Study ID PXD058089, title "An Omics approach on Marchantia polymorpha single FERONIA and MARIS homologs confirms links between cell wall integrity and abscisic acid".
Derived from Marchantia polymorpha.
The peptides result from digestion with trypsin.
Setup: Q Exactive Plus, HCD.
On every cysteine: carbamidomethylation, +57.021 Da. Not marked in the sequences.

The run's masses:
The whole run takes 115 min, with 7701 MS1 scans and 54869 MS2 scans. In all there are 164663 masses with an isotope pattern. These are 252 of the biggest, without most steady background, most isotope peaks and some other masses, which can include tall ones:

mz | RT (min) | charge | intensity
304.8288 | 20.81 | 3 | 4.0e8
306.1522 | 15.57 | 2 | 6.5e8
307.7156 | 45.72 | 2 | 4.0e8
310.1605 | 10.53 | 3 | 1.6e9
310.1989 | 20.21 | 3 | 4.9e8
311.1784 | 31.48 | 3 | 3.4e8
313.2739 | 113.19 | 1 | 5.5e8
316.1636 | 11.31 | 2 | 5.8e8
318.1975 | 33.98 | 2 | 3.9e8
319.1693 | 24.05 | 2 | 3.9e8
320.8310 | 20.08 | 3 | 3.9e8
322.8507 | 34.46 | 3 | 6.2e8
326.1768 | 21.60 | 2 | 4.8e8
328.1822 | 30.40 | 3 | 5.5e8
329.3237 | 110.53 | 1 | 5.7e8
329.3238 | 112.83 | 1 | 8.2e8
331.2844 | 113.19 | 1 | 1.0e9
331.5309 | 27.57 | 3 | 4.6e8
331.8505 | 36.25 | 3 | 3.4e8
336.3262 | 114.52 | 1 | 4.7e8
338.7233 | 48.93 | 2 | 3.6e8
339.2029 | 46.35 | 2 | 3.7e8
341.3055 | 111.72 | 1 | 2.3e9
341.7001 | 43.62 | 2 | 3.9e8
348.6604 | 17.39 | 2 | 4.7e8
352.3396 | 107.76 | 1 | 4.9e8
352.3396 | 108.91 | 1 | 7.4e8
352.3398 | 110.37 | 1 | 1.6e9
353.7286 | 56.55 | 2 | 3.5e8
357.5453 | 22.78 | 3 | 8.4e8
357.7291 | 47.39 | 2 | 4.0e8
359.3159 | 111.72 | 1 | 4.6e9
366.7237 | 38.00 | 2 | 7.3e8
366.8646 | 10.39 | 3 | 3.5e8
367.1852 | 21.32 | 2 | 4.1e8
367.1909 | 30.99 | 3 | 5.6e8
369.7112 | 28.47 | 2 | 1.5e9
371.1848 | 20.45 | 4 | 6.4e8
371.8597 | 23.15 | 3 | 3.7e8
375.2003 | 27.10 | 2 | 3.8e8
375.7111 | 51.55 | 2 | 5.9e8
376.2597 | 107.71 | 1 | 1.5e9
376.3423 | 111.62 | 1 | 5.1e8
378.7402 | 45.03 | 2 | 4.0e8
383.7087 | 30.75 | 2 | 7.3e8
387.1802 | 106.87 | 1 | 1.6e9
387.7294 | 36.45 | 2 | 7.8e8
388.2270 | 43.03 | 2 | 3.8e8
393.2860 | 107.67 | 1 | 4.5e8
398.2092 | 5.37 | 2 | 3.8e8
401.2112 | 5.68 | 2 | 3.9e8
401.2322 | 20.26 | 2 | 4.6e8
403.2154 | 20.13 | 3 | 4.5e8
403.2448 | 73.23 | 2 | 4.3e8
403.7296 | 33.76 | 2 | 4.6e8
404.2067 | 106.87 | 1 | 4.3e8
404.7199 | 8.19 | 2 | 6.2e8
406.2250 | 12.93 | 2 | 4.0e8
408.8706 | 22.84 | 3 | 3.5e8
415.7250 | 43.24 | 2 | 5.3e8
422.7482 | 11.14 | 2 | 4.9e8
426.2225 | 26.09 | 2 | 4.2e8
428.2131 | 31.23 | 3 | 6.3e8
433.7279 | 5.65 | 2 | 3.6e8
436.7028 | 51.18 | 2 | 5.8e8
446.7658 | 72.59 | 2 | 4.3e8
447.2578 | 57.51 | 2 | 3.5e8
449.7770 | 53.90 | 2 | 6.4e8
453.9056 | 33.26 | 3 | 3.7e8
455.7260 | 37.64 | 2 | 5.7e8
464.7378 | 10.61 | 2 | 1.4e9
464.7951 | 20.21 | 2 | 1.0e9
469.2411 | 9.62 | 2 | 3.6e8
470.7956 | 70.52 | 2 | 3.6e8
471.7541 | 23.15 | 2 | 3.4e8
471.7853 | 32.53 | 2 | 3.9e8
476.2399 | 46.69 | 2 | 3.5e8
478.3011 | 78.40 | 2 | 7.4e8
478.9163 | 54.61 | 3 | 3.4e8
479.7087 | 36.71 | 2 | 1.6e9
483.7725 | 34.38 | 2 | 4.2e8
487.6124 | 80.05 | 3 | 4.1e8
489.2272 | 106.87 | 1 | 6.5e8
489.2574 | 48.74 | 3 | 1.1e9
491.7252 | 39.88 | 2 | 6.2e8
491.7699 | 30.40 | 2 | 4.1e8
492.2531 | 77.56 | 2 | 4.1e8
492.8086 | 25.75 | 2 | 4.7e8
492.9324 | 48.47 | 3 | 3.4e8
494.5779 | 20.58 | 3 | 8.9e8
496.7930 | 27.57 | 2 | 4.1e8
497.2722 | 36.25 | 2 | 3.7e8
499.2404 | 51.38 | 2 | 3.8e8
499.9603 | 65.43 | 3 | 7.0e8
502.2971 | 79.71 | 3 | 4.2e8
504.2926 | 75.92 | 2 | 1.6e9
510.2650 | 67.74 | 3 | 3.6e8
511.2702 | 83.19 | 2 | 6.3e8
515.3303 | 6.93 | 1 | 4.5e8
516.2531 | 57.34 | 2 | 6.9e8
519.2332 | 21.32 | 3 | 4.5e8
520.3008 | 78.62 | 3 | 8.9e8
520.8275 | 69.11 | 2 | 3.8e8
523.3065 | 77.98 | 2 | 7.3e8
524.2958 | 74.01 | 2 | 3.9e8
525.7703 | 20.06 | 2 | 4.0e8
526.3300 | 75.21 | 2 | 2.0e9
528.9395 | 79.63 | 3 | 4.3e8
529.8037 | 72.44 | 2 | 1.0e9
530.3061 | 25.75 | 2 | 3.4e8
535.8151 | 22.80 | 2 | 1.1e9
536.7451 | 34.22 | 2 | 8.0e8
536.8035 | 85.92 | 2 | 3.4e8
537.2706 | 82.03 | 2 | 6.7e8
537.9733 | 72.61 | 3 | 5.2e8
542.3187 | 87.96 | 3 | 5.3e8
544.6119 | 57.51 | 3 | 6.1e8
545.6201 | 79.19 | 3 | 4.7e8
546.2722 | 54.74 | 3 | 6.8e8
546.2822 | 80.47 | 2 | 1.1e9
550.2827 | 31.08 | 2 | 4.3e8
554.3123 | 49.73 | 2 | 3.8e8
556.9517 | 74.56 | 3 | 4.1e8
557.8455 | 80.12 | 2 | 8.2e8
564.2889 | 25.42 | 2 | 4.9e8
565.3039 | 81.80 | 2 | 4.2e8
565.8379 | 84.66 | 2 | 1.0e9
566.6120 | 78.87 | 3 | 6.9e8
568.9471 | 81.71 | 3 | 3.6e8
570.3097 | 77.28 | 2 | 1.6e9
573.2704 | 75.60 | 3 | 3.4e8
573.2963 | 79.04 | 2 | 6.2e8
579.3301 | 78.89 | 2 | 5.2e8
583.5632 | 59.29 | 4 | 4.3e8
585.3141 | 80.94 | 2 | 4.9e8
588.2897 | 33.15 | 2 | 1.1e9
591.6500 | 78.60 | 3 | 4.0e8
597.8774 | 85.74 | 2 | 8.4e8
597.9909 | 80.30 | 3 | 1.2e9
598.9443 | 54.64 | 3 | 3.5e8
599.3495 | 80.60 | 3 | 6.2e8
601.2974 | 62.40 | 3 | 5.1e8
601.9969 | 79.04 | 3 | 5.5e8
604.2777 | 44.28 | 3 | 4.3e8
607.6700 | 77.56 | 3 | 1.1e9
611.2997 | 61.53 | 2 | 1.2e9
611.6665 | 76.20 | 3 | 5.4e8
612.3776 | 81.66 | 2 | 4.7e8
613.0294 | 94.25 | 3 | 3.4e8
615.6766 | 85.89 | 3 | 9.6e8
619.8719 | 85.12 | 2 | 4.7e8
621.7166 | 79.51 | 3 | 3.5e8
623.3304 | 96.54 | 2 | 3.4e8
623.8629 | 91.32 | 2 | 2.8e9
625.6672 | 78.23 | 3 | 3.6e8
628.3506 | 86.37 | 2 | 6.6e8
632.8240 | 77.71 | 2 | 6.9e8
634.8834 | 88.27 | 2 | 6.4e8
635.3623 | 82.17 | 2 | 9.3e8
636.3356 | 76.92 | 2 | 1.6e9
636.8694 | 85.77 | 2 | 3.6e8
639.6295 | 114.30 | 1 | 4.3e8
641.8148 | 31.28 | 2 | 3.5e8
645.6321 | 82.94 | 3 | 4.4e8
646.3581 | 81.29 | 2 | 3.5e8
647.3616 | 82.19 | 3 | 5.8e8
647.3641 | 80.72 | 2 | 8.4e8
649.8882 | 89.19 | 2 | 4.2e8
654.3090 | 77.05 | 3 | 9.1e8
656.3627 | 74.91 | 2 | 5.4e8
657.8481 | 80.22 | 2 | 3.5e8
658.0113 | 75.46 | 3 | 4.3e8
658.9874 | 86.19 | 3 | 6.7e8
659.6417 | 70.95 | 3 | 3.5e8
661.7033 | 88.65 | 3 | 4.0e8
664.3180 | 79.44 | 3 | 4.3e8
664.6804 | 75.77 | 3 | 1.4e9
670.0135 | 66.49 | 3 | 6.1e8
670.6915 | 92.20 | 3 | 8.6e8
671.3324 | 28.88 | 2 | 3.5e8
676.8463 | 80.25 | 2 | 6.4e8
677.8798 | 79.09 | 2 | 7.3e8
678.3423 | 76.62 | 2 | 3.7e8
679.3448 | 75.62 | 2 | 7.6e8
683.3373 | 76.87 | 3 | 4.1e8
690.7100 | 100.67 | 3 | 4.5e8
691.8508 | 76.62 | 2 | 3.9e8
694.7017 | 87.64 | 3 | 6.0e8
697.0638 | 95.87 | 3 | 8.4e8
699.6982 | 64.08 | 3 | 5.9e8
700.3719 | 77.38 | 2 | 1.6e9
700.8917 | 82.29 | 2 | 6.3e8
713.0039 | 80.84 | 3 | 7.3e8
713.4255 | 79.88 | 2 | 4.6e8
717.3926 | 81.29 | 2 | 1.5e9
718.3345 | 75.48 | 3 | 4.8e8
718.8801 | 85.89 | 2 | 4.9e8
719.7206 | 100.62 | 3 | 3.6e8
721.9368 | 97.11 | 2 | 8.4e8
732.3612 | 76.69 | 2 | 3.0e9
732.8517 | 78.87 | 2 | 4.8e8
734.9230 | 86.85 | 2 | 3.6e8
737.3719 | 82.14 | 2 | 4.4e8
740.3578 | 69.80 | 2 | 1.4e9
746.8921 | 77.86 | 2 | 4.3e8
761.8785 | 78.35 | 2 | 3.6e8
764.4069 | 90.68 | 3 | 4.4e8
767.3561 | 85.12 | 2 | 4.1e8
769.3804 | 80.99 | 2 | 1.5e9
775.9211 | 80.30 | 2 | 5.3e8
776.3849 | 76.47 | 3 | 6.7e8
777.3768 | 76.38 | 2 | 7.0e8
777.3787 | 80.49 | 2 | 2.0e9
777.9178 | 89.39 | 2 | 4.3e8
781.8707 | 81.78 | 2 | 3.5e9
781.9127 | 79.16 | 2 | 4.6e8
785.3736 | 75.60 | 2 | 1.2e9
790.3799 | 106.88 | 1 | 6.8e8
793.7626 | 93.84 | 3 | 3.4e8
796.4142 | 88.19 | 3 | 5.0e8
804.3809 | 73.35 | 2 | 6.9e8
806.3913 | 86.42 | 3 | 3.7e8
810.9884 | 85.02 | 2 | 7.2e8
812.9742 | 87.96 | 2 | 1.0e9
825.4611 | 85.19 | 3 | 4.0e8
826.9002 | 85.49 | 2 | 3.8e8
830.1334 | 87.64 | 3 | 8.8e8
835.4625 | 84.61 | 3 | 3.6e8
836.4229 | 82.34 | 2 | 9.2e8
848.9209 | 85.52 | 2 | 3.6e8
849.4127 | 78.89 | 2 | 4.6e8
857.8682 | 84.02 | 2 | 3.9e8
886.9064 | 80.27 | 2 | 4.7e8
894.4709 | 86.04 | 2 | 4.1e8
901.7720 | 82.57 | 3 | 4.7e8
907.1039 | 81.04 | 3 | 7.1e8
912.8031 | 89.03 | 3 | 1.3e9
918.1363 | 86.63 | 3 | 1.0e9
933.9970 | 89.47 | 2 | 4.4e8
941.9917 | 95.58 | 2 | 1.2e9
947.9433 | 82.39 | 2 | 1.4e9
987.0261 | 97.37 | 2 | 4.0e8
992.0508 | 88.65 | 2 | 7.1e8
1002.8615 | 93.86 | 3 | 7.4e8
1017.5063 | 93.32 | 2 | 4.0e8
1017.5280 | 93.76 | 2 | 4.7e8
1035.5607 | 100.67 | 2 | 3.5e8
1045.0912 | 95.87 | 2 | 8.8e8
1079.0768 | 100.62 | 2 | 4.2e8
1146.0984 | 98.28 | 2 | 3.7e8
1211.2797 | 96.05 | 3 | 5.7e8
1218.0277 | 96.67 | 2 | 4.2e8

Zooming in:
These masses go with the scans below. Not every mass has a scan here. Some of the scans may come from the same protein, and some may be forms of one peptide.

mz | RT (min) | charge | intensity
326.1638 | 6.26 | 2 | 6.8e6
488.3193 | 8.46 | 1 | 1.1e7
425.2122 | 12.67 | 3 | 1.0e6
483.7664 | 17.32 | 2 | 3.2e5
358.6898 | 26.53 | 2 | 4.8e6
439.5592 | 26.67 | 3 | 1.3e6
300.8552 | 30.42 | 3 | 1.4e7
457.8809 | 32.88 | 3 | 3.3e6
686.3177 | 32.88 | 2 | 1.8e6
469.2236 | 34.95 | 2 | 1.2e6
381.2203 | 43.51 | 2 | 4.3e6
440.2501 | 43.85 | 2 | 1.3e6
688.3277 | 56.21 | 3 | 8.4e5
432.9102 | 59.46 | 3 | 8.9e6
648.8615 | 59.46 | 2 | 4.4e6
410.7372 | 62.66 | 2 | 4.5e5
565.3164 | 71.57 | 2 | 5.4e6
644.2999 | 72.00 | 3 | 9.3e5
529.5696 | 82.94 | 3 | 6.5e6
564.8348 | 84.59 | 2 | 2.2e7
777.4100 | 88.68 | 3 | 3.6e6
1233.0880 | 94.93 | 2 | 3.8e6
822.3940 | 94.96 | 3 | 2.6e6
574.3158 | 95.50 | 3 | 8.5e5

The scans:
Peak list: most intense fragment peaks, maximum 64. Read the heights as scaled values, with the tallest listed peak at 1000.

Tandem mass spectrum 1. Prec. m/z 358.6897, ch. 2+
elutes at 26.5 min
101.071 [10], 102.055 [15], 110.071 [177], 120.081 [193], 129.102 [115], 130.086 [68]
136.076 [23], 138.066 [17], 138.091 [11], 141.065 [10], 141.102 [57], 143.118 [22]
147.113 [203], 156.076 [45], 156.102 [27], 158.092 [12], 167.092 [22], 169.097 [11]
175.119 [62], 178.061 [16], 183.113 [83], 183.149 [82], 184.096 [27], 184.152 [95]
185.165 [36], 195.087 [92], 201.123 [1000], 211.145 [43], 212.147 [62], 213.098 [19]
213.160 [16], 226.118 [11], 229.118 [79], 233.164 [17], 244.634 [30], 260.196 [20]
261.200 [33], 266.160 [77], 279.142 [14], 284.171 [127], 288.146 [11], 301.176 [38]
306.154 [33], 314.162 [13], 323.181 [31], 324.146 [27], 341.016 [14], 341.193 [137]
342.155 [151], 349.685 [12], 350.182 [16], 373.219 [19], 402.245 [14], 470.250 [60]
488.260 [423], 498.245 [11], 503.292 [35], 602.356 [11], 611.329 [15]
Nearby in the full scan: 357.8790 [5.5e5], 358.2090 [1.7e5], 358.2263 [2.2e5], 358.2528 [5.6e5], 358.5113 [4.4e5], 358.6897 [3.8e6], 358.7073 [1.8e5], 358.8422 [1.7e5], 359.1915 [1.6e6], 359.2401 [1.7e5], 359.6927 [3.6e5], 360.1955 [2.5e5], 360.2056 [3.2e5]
Likeliest peptide: no confident match

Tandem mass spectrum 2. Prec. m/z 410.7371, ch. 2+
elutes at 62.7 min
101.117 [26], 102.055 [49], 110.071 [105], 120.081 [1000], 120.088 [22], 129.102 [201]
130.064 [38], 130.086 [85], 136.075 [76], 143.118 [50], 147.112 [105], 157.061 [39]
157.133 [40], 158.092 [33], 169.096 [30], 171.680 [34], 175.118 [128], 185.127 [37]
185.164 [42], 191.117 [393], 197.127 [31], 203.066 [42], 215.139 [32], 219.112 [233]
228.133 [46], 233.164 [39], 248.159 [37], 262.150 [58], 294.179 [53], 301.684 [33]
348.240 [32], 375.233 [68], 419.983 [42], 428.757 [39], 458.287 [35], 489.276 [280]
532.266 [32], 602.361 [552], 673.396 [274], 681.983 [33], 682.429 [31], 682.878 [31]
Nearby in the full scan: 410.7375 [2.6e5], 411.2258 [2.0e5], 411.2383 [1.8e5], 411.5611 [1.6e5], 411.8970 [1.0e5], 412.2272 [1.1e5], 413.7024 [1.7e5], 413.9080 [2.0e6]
Likeliest peptide: FALNLSR, near certain, 99%
From: CCR4-NOT transcription complex subunit 10 (AXG93_868s1070, A0A176VK55)
Peak annotations:
120.081  Imm-F
602.361  y5
191.117  a2
489.276  y4
673.396  y6
219.112  b2
175.118  y1
375.233  y3
262.150  y2
228.133  int LN
157.133  int AL-CO
185.127  int AL
301.684  y5++
158.092  y1-NH3

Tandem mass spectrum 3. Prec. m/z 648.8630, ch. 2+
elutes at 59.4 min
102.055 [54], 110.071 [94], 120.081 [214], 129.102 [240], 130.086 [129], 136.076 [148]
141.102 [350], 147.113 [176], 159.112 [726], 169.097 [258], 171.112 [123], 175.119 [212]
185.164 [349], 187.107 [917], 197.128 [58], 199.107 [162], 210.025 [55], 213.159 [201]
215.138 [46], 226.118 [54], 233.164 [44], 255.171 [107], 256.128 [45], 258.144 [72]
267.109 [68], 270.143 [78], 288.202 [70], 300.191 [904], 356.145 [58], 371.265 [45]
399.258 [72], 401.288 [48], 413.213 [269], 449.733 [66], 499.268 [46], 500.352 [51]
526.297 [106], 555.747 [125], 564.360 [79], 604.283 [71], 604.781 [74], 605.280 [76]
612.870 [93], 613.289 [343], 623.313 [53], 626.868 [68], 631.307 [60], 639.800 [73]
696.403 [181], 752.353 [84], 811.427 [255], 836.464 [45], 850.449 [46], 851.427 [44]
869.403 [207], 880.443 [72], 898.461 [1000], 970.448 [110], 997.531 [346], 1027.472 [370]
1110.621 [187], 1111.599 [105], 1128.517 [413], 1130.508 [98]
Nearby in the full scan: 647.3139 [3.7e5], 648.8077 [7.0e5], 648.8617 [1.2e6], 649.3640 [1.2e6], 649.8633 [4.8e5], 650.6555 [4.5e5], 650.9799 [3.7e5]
Likeliest peptide: SVLVSN[+0.9840]GILHEK, near certain, 99%
From: Inositol-1-monophosphatase (Mp_3g22450, A0AAF6B3L8)
Peak annotations:
898.461  y8
187.107  b2
300.191  b3
159.112  a2
185.164  int VL-CO
997.531  y9
413.213  y3
169.097  b2-H2O
811.427  y7
129.102  y1-H2O
213.159  int VL
1110.621  y10
696.403  y6
147.113  y1
130.086  y1-NH3
171.112  int GI
526.297  y4
110.071  Imm-H
258.144  y2-H2O
880.443  y8-H2O
399.258  b4
267.109  int HE
449.733  y8++
102.055  Imm-E
499.268  y9++
371.265  a4

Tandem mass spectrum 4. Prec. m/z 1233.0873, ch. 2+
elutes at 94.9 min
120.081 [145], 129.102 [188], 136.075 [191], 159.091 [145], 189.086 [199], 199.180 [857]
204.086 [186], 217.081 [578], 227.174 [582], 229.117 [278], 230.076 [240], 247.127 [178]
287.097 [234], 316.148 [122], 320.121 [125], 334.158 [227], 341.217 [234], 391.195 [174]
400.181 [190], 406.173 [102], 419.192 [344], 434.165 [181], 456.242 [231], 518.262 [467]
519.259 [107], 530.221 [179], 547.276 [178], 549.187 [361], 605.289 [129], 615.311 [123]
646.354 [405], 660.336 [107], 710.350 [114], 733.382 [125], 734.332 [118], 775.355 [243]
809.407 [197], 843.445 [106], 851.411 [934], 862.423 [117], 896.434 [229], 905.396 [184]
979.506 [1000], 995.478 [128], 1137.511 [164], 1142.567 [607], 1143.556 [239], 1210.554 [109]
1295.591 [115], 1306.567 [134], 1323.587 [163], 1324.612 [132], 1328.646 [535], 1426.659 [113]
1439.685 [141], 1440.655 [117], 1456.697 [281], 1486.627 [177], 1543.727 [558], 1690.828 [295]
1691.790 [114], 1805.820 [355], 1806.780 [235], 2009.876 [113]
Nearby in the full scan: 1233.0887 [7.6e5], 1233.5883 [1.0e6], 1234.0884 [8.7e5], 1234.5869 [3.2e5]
Likeliest peptide: LINDGFDFSQWYKPTGYVSEV, near certain, 99%
From: Inositol-1-monophosphatase (Mp_3g22450, A0AAF6B3L8)
Peak annotations:
979.506  y9
851.411  y8
199.180  a2
1142.567  y10
227.174  b2
217.081  int SE
1543.727  y13
1328.646  y11
1805.820  y15
419.192  int PTGY
1456.697  y12
229.117  y2-H2O
775.355  b7
230.076  int ND
287.097  int NDG
341.217  b3
456.242  b4
334.158  y3
189.086  int SE-CO
136.075  Imm-Y
400.181  int INDG
905.396  b8-NH3
434.165  int NDGF
247.127  y2
1137.511  b10
1323.587  b11
120.081  Imm-F
159.091  Imm-W
1439.685  y12-NH3
1306.567  b11-NH3
605.289  int PTGYVS
320.121  int DGF
316.148  y3-H2O
1295.591  a11
660.336  b6

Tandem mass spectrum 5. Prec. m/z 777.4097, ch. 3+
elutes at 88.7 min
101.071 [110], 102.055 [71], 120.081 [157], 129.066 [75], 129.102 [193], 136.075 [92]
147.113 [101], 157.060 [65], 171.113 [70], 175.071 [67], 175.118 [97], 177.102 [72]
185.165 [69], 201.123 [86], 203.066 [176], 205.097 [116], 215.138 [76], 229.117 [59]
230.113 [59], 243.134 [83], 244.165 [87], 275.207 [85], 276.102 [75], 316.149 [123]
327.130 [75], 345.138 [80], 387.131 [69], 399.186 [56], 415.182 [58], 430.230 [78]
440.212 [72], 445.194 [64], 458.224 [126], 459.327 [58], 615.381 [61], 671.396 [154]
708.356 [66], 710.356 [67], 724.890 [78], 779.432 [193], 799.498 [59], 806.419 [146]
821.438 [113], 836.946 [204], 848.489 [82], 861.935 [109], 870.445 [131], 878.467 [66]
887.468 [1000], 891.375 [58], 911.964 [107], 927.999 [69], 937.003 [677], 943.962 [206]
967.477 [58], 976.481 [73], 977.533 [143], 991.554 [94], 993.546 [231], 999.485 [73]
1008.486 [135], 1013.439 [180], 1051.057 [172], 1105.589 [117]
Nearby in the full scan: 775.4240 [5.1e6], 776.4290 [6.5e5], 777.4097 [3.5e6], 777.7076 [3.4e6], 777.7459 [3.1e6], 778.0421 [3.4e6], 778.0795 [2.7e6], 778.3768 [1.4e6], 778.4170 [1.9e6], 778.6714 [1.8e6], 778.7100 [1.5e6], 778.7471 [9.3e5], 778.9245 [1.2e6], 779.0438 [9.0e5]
Likeliest peptide: GATDLVTDTDGRSELAILEVVR, near certain, 99%
From: Inositol-1-monophosphatase (Mp_3g22450, A0AAF6B3L8)
Peak annotations:
887.468  y16++
937.003  y17++
993.546  y18++
836.946  y15++
779.432  y14++
1051.057  y19++
671.396  y12++
458.224  b5
101.071  a2
175.118  y1
201.123  int VT
243.134  int EL
345.138  b4
430.230  a5
215.138  int EL-CO
327.130  b4-H2O
129.066  b2
440.212  b5-H2O
102.055  Imm-E
927.999  y17-H2O++
878.467  y16-H2O++
615.381  y5
229.117  int DL
799.498  y7
230.113  b3
Likely interfering peptide: SDLEM[+15.9949]QYETLQEELM[+15.9949]ALKK, 3+, precursor 777.71. Ions: y1 147.113, b2 203.066, y2 275.207, b3 316.149, b4 445.194, y4 459.327, y7 848.489, y8 977.533, y9 1105.589

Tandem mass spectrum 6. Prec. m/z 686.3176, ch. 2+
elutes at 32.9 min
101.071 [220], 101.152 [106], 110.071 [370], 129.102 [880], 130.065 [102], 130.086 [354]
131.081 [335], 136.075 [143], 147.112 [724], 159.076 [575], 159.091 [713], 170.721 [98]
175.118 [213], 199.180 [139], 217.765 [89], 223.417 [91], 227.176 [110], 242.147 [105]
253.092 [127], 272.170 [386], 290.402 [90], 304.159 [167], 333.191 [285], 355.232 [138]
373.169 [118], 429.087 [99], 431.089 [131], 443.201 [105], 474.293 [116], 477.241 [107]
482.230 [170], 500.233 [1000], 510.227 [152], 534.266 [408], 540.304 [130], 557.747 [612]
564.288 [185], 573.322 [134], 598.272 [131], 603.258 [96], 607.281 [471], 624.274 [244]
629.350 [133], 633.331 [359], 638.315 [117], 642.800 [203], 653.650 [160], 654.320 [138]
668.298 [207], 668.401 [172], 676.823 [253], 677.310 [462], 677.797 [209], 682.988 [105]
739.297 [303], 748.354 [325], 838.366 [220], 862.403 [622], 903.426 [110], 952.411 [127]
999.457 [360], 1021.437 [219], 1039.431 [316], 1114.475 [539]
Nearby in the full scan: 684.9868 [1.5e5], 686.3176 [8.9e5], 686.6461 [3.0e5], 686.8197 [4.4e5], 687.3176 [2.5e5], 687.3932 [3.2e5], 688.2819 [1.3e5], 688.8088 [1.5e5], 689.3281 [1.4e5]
Likeliest peptide: SAVDHNDVGGSWK, near certain, 99%
From: D-aminoacyl-tRNA deacylase (Mp_3g01800, A0AAF6AWF4)
Peak annotations:
500.233  y9++
129.102  y1-H2O
147.112  y1
159.091  Imm-W
862.403  y8
557.747  y10++
159.076  b2
1114.475  y10
607.281  y11++
677.310  prec-H2O++
534.266  y5
110.071  Imm-H
999.457  y9
633.331  y6
130.086  y1-NH3
131.081  a2
748.354  y7
1039.431  b11
739.297  b7
333.191  y2
624.274  b6
838.366  b8
1021.437  b11-H2O
677.797  prec-NH3++
642.800  y12++
482.230  a5
510.227  b5
598.272  y11-H2O++
952.411  b10
253.092  int DH
373.169  b4
477.241  y4

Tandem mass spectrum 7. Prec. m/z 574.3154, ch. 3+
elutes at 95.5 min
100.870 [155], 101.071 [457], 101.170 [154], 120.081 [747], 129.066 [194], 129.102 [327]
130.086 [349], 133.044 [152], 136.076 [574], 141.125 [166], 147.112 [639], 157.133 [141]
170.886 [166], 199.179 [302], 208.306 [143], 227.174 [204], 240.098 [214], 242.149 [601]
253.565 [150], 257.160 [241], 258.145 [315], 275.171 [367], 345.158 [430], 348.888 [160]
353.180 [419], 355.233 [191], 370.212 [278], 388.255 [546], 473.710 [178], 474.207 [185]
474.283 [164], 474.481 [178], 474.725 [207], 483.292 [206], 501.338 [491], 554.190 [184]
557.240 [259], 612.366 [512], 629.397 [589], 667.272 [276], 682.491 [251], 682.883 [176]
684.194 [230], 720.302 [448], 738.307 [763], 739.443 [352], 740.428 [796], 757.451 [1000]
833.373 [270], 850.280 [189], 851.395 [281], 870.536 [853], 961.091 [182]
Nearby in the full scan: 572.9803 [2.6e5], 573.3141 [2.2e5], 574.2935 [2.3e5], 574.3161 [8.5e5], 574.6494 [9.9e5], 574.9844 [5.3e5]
Likeliest peptide: YTECLAILQQLLQK, near certain, 99%
From: CCR4-NOT transcription complex subunit 10 (AXG93_868s1070, A0A176VK55)
Peak annotations:
757.451  y6
870.536  y7
740.428  y6-NH3
738.307  b6
147.112  y1
242.149  int LQ
629.397  y5
136.076  Imm-Y
388.255  y3
612.366  y5-NH3
501.338  y4
101.071  Imm-Q
720.302  b6-H2O
345.158  int CLA
275.171  y2
130.086  y1-NH3
129.102  y1-H2O
258.145  y2-NH3
199.179  int IL-CO
851.395  b7
667.272  b5
257.160  y2-H2O
483.292  int ILQQ
227.174  int IL
355.233  int ILQ
554.190  b4
133.044  Imm-C(cam)

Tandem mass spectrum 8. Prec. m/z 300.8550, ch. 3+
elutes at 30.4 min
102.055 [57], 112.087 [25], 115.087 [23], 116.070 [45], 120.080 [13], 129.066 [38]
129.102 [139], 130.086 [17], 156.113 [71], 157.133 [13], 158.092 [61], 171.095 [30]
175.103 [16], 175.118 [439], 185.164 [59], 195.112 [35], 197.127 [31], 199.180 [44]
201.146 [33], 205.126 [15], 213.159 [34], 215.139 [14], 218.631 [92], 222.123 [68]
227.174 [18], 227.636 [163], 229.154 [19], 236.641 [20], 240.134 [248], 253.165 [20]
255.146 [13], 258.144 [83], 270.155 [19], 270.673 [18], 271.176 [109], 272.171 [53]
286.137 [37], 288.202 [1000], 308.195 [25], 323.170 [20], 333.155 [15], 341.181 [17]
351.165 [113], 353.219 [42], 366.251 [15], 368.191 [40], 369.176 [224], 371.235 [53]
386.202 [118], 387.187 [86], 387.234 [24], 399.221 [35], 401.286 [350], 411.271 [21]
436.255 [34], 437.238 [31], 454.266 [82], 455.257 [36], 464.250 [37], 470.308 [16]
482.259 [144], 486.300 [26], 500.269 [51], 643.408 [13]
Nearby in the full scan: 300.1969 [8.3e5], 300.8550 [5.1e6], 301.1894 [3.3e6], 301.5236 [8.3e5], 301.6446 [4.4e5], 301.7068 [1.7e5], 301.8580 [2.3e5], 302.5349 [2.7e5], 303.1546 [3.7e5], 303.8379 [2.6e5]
Likeliest peptide: EKEILLR, likely, 75%
Peak annotations:
288.202  y2
175.118  y1
401.286  y3
240.134  b2-H2O
369.176  b3-H2O
482.259  b4-H2O
271.176  y2-NH3
387.187  b3
258.144  b2
158.092  y1-NH3
102.055  a1
500.269  b4
199.180  int IL-CO
201.146  y3++
112.087  Imm-R-NH3
227.174  int IL
643.408  y5

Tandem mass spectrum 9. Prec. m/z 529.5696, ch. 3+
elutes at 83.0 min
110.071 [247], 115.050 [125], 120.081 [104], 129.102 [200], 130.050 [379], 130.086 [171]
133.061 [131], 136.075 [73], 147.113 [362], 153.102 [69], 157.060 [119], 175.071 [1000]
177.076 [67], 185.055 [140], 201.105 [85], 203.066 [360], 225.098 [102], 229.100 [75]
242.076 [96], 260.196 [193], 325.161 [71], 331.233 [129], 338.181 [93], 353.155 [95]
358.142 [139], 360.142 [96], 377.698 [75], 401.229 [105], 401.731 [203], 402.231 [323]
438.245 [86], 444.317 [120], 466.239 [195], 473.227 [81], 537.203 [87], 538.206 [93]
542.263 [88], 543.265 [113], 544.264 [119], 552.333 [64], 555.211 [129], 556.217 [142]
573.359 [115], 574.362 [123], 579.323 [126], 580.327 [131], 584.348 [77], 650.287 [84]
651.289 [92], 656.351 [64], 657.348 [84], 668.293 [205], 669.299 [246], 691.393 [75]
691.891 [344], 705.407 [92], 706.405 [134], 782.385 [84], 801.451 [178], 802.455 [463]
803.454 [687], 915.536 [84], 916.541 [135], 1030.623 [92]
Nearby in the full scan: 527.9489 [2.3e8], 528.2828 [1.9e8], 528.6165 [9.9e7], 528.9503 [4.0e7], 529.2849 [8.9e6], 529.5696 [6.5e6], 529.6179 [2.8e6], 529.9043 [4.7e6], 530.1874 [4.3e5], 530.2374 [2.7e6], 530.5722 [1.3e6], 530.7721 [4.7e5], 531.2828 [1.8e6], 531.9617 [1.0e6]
Likeliest peptide: DQMQHDFFDYLK, toss-up, 60%
From: SAM-dependent MTase RsmB/NOP-type domain-containing protein (Mp_3g05200, A0AAF6AXL6), if the peptide is right
Peak annotations:
147.113  y1
110.071  Imm-H
129.102  y1-H2O
260.196  y2
130.086  y1-NH3
120.081  Imm-F
136.075  Imm-Y

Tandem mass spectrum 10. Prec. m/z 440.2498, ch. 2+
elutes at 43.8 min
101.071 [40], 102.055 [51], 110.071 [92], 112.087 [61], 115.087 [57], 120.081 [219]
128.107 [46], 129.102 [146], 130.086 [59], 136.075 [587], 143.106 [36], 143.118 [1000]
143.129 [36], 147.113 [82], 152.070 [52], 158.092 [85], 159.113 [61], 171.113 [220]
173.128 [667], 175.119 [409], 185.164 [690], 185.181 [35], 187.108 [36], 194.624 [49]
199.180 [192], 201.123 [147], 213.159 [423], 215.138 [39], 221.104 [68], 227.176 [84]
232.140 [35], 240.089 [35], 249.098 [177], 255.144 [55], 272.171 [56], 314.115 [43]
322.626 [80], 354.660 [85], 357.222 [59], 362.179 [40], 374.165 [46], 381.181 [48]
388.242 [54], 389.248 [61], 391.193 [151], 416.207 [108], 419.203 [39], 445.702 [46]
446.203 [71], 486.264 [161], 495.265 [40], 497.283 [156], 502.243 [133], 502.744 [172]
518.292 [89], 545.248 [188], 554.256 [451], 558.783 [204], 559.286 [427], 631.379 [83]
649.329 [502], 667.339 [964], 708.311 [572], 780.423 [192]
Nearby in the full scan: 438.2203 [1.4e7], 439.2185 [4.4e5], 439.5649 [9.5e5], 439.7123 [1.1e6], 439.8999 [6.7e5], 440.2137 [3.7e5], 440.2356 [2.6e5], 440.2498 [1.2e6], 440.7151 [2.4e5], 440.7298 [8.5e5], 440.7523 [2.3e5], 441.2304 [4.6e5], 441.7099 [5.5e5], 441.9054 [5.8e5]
Likeliest peptide: VLLYSER, near certain, 99%
From: CYRIA/CYRIB Rac1 binding domain-containing protein (Mp_5g00460, A0AAF6BDG3)
Peak annotations:
667.339  y5
185.164  a2
136.075  Imm-Y
649.329  y5-H2O
554.256  y4
213.159  b2
175.119  y1
780.423  y6
391.193  y3
158.092  y1-NH3
112.087  Imm-R-NH3
102.055  Imm-E
374.165  y3-NH3

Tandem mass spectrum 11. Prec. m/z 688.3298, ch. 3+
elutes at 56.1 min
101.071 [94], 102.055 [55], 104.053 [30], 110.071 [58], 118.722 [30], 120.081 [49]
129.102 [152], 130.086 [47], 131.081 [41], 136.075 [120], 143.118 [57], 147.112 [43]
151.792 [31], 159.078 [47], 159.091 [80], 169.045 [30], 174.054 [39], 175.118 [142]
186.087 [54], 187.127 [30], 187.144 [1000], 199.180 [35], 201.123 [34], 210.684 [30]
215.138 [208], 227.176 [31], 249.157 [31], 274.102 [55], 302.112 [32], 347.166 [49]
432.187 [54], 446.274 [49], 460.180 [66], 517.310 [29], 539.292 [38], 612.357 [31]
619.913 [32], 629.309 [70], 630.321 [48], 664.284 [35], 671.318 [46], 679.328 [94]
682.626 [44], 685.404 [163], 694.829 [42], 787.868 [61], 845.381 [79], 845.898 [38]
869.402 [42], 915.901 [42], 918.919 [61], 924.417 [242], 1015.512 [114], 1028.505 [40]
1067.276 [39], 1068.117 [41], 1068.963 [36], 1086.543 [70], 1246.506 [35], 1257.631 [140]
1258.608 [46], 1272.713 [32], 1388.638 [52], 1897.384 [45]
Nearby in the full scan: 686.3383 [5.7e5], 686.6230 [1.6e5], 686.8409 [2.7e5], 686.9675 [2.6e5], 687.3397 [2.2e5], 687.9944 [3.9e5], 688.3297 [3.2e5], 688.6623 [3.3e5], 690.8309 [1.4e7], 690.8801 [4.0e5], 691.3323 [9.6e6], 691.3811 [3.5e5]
Likeliest peptide: TISADWMGNASNEPAAGNKK picked at isotope +1, near certain, 99%
From: CYRIA/CYRIB Rac1 binding domain-containing protein (Mp_5g00460, A0AAF6BDG3)
Peak annotations:
187.144  a2
924.417  y18++
215.138  b2
129.102  y1-H2O
1015.512  y10
159.091  Imm-W
845.381  y16++
629.309  y13++
1086.543  y11
460.180  int SADW
787.868  y15++
274.102  int SAD
102.055  Imm-E
186.087  int NA
446.274  y4
130.086  y1-NH3
147.112  y1
694.829  y14++
915.901  y18-NH3++
539.292  int PAAGNK
201.123  int IS
302.112  int DW
104.053  Imm-M
517.310  y5

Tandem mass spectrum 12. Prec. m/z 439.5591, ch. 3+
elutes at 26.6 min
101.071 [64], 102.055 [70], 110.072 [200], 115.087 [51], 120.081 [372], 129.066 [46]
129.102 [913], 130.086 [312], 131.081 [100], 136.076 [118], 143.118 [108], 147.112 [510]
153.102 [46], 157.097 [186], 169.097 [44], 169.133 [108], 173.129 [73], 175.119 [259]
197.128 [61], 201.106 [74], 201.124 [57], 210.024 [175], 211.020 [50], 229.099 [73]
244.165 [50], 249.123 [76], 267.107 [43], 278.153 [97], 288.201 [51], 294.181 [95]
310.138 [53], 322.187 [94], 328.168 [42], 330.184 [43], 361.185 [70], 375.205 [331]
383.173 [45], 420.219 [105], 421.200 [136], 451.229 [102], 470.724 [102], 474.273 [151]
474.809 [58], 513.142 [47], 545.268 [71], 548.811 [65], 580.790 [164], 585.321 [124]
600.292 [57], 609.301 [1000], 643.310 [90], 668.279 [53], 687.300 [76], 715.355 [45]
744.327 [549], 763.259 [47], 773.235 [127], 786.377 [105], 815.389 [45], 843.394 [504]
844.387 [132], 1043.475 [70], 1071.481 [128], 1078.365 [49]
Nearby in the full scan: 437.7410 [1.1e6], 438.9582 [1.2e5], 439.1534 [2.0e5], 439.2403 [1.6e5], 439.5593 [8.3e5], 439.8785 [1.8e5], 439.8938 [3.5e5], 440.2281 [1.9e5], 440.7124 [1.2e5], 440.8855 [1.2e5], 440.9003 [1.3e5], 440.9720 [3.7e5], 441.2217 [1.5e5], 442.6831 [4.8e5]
Likeliest peptide: VGATNREDVPMK, near certain, 98%
From: Inositol-1-monophosphatase (Mp_3g22450, A0AAF6B3L8)
Peak annotations:
609.301  y11++
129.102  a2
147.112  y1
843.394  b8
375.205  y3
130.086  y1-NH3
157.097  b2
580.790  y10++
474.273  y4
169.133  int VP-CO
278.153  y2
201.106  int PM-CO
229.099  int PM
545.268  y9++
102.055  Imm-E
101.071  int GA-CO
197.128  int VP
600.292  y11-H2O++
129.066  int GA
328.168  int VPM

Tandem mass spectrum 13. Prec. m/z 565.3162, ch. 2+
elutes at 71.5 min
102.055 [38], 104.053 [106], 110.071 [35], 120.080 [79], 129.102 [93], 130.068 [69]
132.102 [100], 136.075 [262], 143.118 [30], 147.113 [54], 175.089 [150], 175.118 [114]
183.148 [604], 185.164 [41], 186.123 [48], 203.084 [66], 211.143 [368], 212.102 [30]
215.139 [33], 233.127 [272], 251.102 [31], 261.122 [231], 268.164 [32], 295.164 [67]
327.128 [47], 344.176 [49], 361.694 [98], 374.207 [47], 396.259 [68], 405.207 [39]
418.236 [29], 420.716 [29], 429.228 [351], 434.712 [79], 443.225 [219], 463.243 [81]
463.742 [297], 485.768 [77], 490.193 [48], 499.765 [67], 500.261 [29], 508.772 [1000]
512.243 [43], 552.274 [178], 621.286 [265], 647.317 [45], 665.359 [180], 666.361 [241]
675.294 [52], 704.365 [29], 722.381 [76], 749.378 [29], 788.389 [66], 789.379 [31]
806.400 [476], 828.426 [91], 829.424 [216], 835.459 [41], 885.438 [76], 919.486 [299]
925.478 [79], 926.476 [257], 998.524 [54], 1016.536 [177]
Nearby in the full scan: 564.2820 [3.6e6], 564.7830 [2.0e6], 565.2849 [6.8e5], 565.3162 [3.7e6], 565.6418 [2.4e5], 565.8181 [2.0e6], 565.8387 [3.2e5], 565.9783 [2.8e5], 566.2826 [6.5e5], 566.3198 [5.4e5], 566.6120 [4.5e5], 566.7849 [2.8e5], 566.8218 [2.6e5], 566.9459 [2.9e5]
Likeliest peptide: IPIGKPNDYL, near certain, 99%
From: D-aminoacyl-tRNA deacylase (Mp_3g01800, A0AAF6AWF4)
Peak annotations:
508.772  y9++
183.148  a2
806.400  y7
211.143  b2
919.486  y8
621.286  y5
136.075  Imm-Y
1016.536  y9
132.102  y1
396.259  int PIGK
295.164  y2
499.765  b9++
788.389  y7-H2O
998.524  b9
490.193  int PNDY
186.123  int GK
327.128  int PND
835.459  b8
268.164  int PIG
789.379  y7-NH3
212.102  int PN
500.261  y9-NH3++
418.236  b8++
749.378  y6
Likely interfering peptide: MAPYIFTER, 2+, precursor 564.28. Ions: y1 175.118, b2 203.084, y3 405.207, y4 552.274, y5 665.359, y6 828.426, y7 925.478

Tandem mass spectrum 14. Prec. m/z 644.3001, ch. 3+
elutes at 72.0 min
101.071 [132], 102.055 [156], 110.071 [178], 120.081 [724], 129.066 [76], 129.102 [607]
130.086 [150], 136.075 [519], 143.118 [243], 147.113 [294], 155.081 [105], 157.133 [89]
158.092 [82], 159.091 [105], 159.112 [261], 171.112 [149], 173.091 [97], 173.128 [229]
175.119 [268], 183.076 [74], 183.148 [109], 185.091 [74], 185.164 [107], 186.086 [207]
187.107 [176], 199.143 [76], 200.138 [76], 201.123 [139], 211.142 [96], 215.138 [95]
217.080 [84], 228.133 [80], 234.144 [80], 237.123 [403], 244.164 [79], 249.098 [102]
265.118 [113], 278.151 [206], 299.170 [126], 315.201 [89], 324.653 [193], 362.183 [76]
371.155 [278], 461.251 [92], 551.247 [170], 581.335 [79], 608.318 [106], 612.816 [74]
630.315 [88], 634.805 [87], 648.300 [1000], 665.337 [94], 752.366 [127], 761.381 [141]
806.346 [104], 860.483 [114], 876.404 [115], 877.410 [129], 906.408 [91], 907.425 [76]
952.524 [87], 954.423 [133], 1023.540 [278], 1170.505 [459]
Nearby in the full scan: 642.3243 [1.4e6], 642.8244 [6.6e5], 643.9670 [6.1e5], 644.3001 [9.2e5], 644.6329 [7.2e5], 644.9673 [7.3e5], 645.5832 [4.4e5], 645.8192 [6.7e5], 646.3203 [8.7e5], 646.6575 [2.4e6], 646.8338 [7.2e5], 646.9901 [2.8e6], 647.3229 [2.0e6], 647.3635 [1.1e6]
Likeliest peptide: KAGGFFGSSDTDIPSADMK, near certain, 99%
From: CYRIA/CYRIB Rac1 binding domain-containing protein (Mp_5g00460, A0AAF6BDG3)
Peak annotations:
648.300  y6
120.081  b3-H2O++
129.102  y1-H2O
1170.505  b12
147.113  y1
371.155  int PSAD
186.086  int AGG
278.151  y2
324.653  y6++
551.247  y5
130.086  y1-NH3
761.381  y7
954.423  b10
877.410  y8 isotope
752.366  b8
876.404  y8
608.318  b6
665.337  b7
461.251  b5
200.138  b2

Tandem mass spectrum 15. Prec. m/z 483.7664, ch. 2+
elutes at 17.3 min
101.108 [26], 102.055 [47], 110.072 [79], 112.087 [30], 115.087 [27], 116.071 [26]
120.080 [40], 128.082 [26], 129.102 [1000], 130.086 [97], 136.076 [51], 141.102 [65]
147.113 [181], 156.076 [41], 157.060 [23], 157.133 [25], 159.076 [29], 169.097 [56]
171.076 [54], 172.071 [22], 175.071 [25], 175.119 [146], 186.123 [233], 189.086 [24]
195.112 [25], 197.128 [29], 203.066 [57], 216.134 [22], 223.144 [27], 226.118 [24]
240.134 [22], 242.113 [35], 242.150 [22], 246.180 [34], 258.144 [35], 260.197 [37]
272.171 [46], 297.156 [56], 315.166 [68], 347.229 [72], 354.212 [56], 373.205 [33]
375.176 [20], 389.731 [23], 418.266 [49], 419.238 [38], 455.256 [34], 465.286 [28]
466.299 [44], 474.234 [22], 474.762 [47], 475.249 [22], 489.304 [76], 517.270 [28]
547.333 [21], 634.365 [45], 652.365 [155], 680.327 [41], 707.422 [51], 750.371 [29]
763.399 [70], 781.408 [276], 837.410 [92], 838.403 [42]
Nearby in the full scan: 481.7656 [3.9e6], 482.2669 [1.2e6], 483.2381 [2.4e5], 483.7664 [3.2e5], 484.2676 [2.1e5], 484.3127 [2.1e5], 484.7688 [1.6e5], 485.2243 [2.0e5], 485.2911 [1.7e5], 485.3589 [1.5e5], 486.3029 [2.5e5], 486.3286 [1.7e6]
Likeliest peptide: GKEYAASLK, near certain, 99%
From: SAM-dependent MTase RsmB/NOP-type domain-containing protein (Mp_3g05200, A0AAF6AXL6)
Peak annotations:
129.102  y1-H2O
781.408  y7
186.123  b2
147.113  y1
652.365  y6
130.086  y1-NH3
489.304  y5
347.229  y3
763.399  y7-H2O
315.166  b3
169.097  b2-NH3
297.156  b3-H2O
136.076  Imm-Y
418.266  y4
474.762  prec-H2O++
102.055  Imm-E
260.197  y2
455.256  y8++
101.108  Imm-K
475.249  prec-NH3++

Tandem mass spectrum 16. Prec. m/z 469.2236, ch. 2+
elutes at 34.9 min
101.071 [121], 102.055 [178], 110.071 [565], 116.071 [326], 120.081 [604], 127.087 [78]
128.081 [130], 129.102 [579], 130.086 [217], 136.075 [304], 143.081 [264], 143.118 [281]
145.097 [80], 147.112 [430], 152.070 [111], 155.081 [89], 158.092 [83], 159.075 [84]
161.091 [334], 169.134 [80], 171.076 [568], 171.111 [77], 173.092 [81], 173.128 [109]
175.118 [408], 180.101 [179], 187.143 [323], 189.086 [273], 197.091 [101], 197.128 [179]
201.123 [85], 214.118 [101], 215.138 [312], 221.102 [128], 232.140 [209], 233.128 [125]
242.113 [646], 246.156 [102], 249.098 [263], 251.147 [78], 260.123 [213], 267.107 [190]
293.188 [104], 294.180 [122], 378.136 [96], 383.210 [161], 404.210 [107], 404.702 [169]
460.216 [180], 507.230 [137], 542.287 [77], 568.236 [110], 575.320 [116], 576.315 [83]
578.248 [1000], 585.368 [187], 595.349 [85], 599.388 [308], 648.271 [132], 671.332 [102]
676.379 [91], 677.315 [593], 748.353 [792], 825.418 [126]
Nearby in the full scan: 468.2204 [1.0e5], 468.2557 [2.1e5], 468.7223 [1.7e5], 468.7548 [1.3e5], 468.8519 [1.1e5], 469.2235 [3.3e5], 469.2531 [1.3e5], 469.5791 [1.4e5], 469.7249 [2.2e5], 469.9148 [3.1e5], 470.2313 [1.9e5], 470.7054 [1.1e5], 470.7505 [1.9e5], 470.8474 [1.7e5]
Likeliest peptide: STAVGCWR picked at isotope +1, very likely, 95%
From: SAM-dependent MTase RsmB/NOP-type domain-containing protein (Mp_3g05200, A0AAF6AXL6)
Peak annotations:
578.248  y4
748.353  y6
242.113  b3-H2O
677.315  y5
171.076  b2-H2O
175.118  y1
161.091  a2
189.086  b2
260.123  b3
158.092  y1-NH3

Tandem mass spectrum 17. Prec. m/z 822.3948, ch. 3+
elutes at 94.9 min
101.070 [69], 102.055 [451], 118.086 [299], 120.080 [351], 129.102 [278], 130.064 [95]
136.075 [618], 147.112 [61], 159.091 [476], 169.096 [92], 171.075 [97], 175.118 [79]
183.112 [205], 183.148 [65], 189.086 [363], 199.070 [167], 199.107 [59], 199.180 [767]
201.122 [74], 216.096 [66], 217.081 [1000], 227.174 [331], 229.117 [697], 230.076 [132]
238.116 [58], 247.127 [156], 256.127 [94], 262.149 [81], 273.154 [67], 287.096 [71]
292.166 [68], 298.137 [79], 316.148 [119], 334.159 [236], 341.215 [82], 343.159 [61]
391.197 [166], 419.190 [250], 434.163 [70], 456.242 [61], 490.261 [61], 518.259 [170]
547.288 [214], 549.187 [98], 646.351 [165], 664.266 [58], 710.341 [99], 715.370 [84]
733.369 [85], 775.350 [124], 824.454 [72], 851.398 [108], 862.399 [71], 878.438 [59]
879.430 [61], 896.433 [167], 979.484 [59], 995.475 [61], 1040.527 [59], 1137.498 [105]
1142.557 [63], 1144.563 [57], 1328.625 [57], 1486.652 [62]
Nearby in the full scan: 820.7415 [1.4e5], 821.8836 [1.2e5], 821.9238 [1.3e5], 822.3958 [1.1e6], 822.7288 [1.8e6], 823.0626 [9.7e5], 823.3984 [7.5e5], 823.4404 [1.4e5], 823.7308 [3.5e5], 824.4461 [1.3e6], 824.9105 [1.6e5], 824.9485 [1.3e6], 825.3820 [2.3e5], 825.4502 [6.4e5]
Same neutral mass as scan 4, in a different charge state and at about the same time. The peaks in common include that scan's b7, b10, y2, y3, y8, y9, y10 and y11.
Likeliest peptide: LINDGFDFSQWYKPTGYVSEV, near certain, 99%
From: Inositol-1-monophosphatase (Mp_3g22450, A0AAF6B3L8)
Peak annotations:
217.081  int SE
199.180  a2
229.117  y2-H2O
136.075  Imm-Y
159.091  Imm-W
102.055  Imm-E
189.086  int SE-CO
120.080  Imm-F
227.174  b2
118.086  y1
419.190  int PTGY
334.159  y3
518.259  int PTGYV
199.070  int SE-H2O
247.127  y2
230.076  int ND
775.350  b7
316.148  y3-H2O
851.398  y8
1137.498  b10
256.127  int PTG
341.215  b3
287.096  int NDG
434.163  int NDGF
101.070  Imm-Q
292.166  int YK
216.096  int SQ
1142.557  y10
1486.652  b12
490.261  y9++
456.242  b4
343.159  int IND
199.107  int PT
979.484  y9
238.116  int PTG-H2O
1328.625  y11

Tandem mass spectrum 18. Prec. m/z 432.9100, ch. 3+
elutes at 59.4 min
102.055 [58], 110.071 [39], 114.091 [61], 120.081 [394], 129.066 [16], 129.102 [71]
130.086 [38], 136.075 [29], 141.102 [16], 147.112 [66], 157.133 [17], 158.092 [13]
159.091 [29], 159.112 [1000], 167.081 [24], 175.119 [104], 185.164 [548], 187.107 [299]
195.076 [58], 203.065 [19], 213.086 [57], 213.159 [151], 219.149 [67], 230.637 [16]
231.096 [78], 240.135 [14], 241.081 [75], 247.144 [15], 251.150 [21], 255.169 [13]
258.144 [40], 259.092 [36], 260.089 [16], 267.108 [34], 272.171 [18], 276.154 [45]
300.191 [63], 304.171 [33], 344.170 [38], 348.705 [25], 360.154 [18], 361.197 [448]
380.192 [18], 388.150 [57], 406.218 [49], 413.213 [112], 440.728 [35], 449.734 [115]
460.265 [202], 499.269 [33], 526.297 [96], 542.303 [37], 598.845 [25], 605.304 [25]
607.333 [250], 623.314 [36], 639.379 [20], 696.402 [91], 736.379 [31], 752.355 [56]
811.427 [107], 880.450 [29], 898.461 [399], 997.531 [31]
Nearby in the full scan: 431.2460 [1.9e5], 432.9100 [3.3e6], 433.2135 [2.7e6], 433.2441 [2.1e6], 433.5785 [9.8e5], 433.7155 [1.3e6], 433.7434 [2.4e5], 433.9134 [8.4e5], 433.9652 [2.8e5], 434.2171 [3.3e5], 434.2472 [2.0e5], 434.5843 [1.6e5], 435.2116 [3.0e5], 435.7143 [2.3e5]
Same neutral mass as scan 3, at another charge and at about the same time. Shared peaks include scan 3's y3, y4, y6, y7, y8, y8++, y9 and y9++.
Likeliest peptide: SVLVSN[+0.9840]GILHEK, near certain, 99%
From: Inositol-1-monophosphatase (Mp_3g22450, A0AAF6B3L8)
Peak annotations:
159.112  a2
185.164  int VL-CO
898.461  y8
187.107  b2
213.159  int VL
449.734  y8++
413.213  y3
811.427  y7
526.297  y4
696.402  y6
129.102  y1-H2O
147.112  y1
300.191  b3
102.055  Imm-E
406.218  y7++
276.154  y2
258.144  y2-H2O
110.071  Imm-H
130.086  y1-NH3
440.728  y8-H2O++
267.108  int HE
499.269  y9++
997.531  y9
880.450  y8-H2O
348.705  y6++
251.150  int LH
639.379  y5
203.065  int SN[+0.9840]
380.192  int LHE
260.089  int SN[+0.9840]G

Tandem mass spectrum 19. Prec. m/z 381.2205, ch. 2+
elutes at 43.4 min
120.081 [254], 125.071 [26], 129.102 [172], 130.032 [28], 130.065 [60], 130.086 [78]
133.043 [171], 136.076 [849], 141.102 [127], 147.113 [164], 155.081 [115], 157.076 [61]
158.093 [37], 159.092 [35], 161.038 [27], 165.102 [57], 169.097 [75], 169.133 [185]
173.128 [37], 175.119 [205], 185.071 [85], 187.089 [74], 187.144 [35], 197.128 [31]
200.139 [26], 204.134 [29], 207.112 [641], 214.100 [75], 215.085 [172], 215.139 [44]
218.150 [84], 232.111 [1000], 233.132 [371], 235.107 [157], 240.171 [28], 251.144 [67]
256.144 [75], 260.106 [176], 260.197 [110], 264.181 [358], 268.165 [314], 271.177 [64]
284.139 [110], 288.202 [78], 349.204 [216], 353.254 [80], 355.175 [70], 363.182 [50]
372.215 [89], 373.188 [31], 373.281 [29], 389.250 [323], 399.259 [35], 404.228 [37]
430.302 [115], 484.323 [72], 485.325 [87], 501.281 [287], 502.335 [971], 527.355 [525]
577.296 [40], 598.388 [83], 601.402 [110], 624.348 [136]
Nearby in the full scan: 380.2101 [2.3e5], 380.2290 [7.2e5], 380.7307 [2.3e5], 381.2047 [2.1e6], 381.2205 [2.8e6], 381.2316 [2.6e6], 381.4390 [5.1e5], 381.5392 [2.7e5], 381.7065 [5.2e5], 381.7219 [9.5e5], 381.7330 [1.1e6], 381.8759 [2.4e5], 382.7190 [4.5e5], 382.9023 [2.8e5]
Likeliest peptide: MGALTLR, very likely, 85%
From: Uncharacterized protein (Mp_6g07050, A0AAF6BPD6)
Peak annotations:
232.111  a3
502.335  y4
389.250  y3
175.119  y1
260.106  b3
372.215  prec-H2O++
288.202  y2
484.323  y4-H2O
355.175  b4-H2O
271.177  y2-NH3
158.093  y1-NH3
399.259  int ALTL
373.188  b4
Likely interfering peptide: YAPGLLK, 2+, precursor 381.23. Ions: y1 147.113, b2 235.107, y2 260.197, y3 373.281, y4 430.302, y5 527.355, y6 598.388

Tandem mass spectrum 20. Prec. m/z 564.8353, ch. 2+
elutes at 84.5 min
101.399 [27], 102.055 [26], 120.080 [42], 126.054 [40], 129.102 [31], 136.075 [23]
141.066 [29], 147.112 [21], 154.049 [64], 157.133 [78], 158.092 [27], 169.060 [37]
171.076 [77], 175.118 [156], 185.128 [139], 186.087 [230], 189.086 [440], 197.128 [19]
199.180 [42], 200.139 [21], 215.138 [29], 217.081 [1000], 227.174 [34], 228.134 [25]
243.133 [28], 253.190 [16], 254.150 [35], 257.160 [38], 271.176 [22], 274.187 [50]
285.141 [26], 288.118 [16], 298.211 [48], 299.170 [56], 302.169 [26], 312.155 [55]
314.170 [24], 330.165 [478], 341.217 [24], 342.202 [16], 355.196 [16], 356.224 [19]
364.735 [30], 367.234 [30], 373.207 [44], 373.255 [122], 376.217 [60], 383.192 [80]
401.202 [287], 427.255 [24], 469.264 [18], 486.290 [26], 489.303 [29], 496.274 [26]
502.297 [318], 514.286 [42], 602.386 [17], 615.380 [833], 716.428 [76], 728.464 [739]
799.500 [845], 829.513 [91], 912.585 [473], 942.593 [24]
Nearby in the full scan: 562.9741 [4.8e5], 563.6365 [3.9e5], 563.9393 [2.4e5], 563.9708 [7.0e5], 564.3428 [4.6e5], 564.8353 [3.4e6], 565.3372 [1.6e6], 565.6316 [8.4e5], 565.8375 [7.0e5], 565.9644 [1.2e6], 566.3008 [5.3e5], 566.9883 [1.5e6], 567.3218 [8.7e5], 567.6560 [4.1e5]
Compared with scan 5, the neutral mass is about 1201.55 Da lighter. The peaks in common include scan 5's y1, y5 and y7.
Likeliest peptide: SELAILEVVR, near certain, 99%
From: Inositol-1-monophosphatase (Mp_3g22450, A0AAF6B3L8)
Peak annotations:
217.081  b2
799.500  y7
615.380  y5
728.464  y6
330.165  b3
912.585  y8
189.086  a2
502.297  y4
401.202  b4
175.118  y1
185.128  int LA
373.255  y3
383.192  b4-H2O
157.133  int LA-CO
312.155  b3-H2O
274.187  y2
298.211  int LAI
373.207  a4
199.180  int IL-CO
514.286  b5
257.160  y2-NH3
227.174  int IL
364.735  y6++
215.138  int EL-CO
243.133  int EL
158.092  y1-NH3
102.055  Imm-E
486.290  a5
496.274  b5-H2O
302.169  a3
314.170  int ELA
427.255  int ELAI
356.224  y3-NH3
342.202  int LEV

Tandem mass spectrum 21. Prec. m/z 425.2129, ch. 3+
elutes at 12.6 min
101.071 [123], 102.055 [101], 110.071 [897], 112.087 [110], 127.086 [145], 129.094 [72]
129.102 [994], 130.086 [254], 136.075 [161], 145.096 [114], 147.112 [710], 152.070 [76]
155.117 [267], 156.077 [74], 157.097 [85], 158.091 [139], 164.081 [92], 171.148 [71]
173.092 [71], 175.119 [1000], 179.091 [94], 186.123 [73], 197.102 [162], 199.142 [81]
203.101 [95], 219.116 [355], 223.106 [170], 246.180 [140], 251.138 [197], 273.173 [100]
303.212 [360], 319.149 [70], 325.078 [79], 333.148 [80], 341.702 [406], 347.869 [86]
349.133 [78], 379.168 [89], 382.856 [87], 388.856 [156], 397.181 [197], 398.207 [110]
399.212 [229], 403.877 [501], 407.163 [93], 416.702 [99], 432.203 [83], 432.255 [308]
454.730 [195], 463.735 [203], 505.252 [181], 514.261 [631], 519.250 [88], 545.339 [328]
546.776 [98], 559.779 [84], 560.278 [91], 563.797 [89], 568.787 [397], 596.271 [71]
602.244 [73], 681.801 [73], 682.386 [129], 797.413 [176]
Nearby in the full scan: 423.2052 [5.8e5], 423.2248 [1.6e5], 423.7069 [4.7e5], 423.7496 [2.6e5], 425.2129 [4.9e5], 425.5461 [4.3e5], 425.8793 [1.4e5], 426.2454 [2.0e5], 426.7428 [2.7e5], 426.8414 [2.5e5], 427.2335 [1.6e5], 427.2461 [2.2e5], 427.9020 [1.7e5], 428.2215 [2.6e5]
Likeliest peptide: M[+15.9949]VTEDHLEKR, near certain, 99%
From: D-aminoacyl-tRNA deacylase (Mp_3g01800, A0AAF6AWF4)
Peak annotations:
175.119  y1
110.071  Imm-H
514.261  y8++
403.877  prec-CH4SO+++
341.702  y5++
303.212  y2
219.116  a2
545.339  y4
432.255  y3
399.212  y6++
463.735  y7++
454.730  y7-H2O++
505.252  y8-H2O++
797.413  y6
158.091  y1-NH3
682.386  y5
112.087  Imm-R-NH3
102.055  Imm-E
273.173  y4++
563.797  y9++

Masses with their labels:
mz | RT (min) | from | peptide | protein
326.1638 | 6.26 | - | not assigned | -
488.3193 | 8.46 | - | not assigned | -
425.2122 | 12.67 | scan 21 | M[+15.9949]VTEDHLEKR | D-aminoacyl-tRNA deacylase (A0AAF6AWF4)
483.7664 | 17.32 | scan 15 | GKEYAASLK | SAM-dependent MTase RsmB/NOP-type domain-containing protein (A0AAF6AXL6)
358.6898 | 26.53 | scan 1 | not assigned | -
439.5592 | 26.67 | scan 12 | VGATNREDVPMK | Inositol-1-monophosphatase (A0AAF6B3L8)
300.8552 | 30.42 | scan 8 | EKEILLR (uncertain) | -
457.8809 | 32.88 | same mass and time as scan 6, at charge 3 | SAVDHNDVGGSWK | D-aminoacyl-tRNA deacylase (A0AAF6AWF4)
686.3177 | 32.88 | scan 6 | SAVDHNDVGGSWK | D-aminoacyl-tRNA deacylase (A0AAF6AWF4)
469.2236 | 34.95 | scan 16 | STAVGCWR picked at isotope +1 | SAM-dependent MTase RsmB/NOP-type domain-containing protein (A0AAF6AXL6)
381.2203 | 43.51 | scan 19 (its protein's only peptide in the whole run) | MGALTLR | Uncharacterized protein (A0AAF6BPD6) (rests on one peptide)
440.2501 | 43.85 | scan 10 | VLLYSER | CYRIA/CYRIB Rac1 binding domain-containing protein (A0AAF6BDG3)
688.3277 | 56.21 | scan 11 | TISADWMGNASNEPAAGNKK picked at isotope +1 | CYRIA/CYRIB Rac1 binding domain-containing protein (A0AAF6BDG3)
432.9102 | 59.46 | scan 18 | SVLVSN[+0.9840]GILHEK | Inositol-1-monophosphatase (A0AAF6B3L8)
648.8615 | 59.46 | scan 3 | SVLVSN[+0.9840]GILHEK | Inositol-1-monophosphatase (A0AAF6B3L8)
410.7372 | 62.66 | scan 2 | FALNLSR | CCR4-NOT transcription complex subunit 10 (A0A176VK55)
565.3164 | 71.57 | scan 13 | IPIGKPNDYL | D-aminoacyl-tRNA deacylase (A0AAF6AWF4)
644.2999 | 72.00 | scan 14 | KAGGFFGSSDTDIPSADMK | CYRIA/CYRIB Rac1 binding domain-containing protein (A0AAF6BDG3)
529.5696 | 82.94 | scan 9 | DQMQHDFFDYLK (uncertain) | SAM-dependent MTase RsmB/NOP-type domain-containing protein (A0AAF6AXL6), if the peptide is right
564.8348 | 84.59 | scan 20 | SELAILEVVR | Inositol-1-monophosphatase (A0AAF6B3L8)
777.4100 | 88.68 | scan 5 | GATDLVTDTDGRSELAILEVVR | Inositol-1-monophosphatase (A0AAF6B3L8)
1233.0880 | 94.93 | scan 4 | LINDGFDFSQWYKPTGYVSEV | Inositol-1-monophosphatase (A0AAF6B3L8)
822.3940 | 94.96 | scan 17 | LINDGFDFSQWYKPTGYVSEV | Inositol-1-monophosphatase (A0AAF6B3L8)
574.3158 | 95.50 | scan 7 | YTECLAILQQLLQK | CCR4-NOT transcription complex subunit 10 (A0A176VK55)

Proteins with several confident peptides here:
- Scans 2 and 7: 2 peptides of CCR4-NOT transcription complex subunit 10 (AXG93_868s1070, A0A176VK55). These scans cover residues 51-64 and 388-394 of its 926 residues.
- Scans 3, 4, 5, 12, 17, 18 and 20: 5 peptides of Inositol-1-monophosphatase (Mp_3g22450, A0AAF6B3L8). These scans cover residues 78-89, 120-141, 332-343 and 355-375 of its 375 residues.
- Scans 6, 13 and 21: 3 peptides of D-aminoacyl-tRNA deacylase (Mp_3g01800, A0AAF6AWF4). These scans cover residues 67-76, 270-282 and 327-336 of its 336 residues.
- Scans 10, 11 and 14: 3 peptides of CYRIA/CYRIB Rac1 binding domain-containing protein (Mp_5g00460, A0AAF6BDG3). These scans cover residues 251-257, 477-496 and 536-554 of its 1241 residues.
- Scans 15 and 16: 2 peptides of SAM-dependent MTase RsmB/NOP-type domain-containing protein (Mp_3g05200, A0AAF6AXL6). These scans cover residues 265-273 and 803-810 of its 865 residues. Scan 9 may belong here too.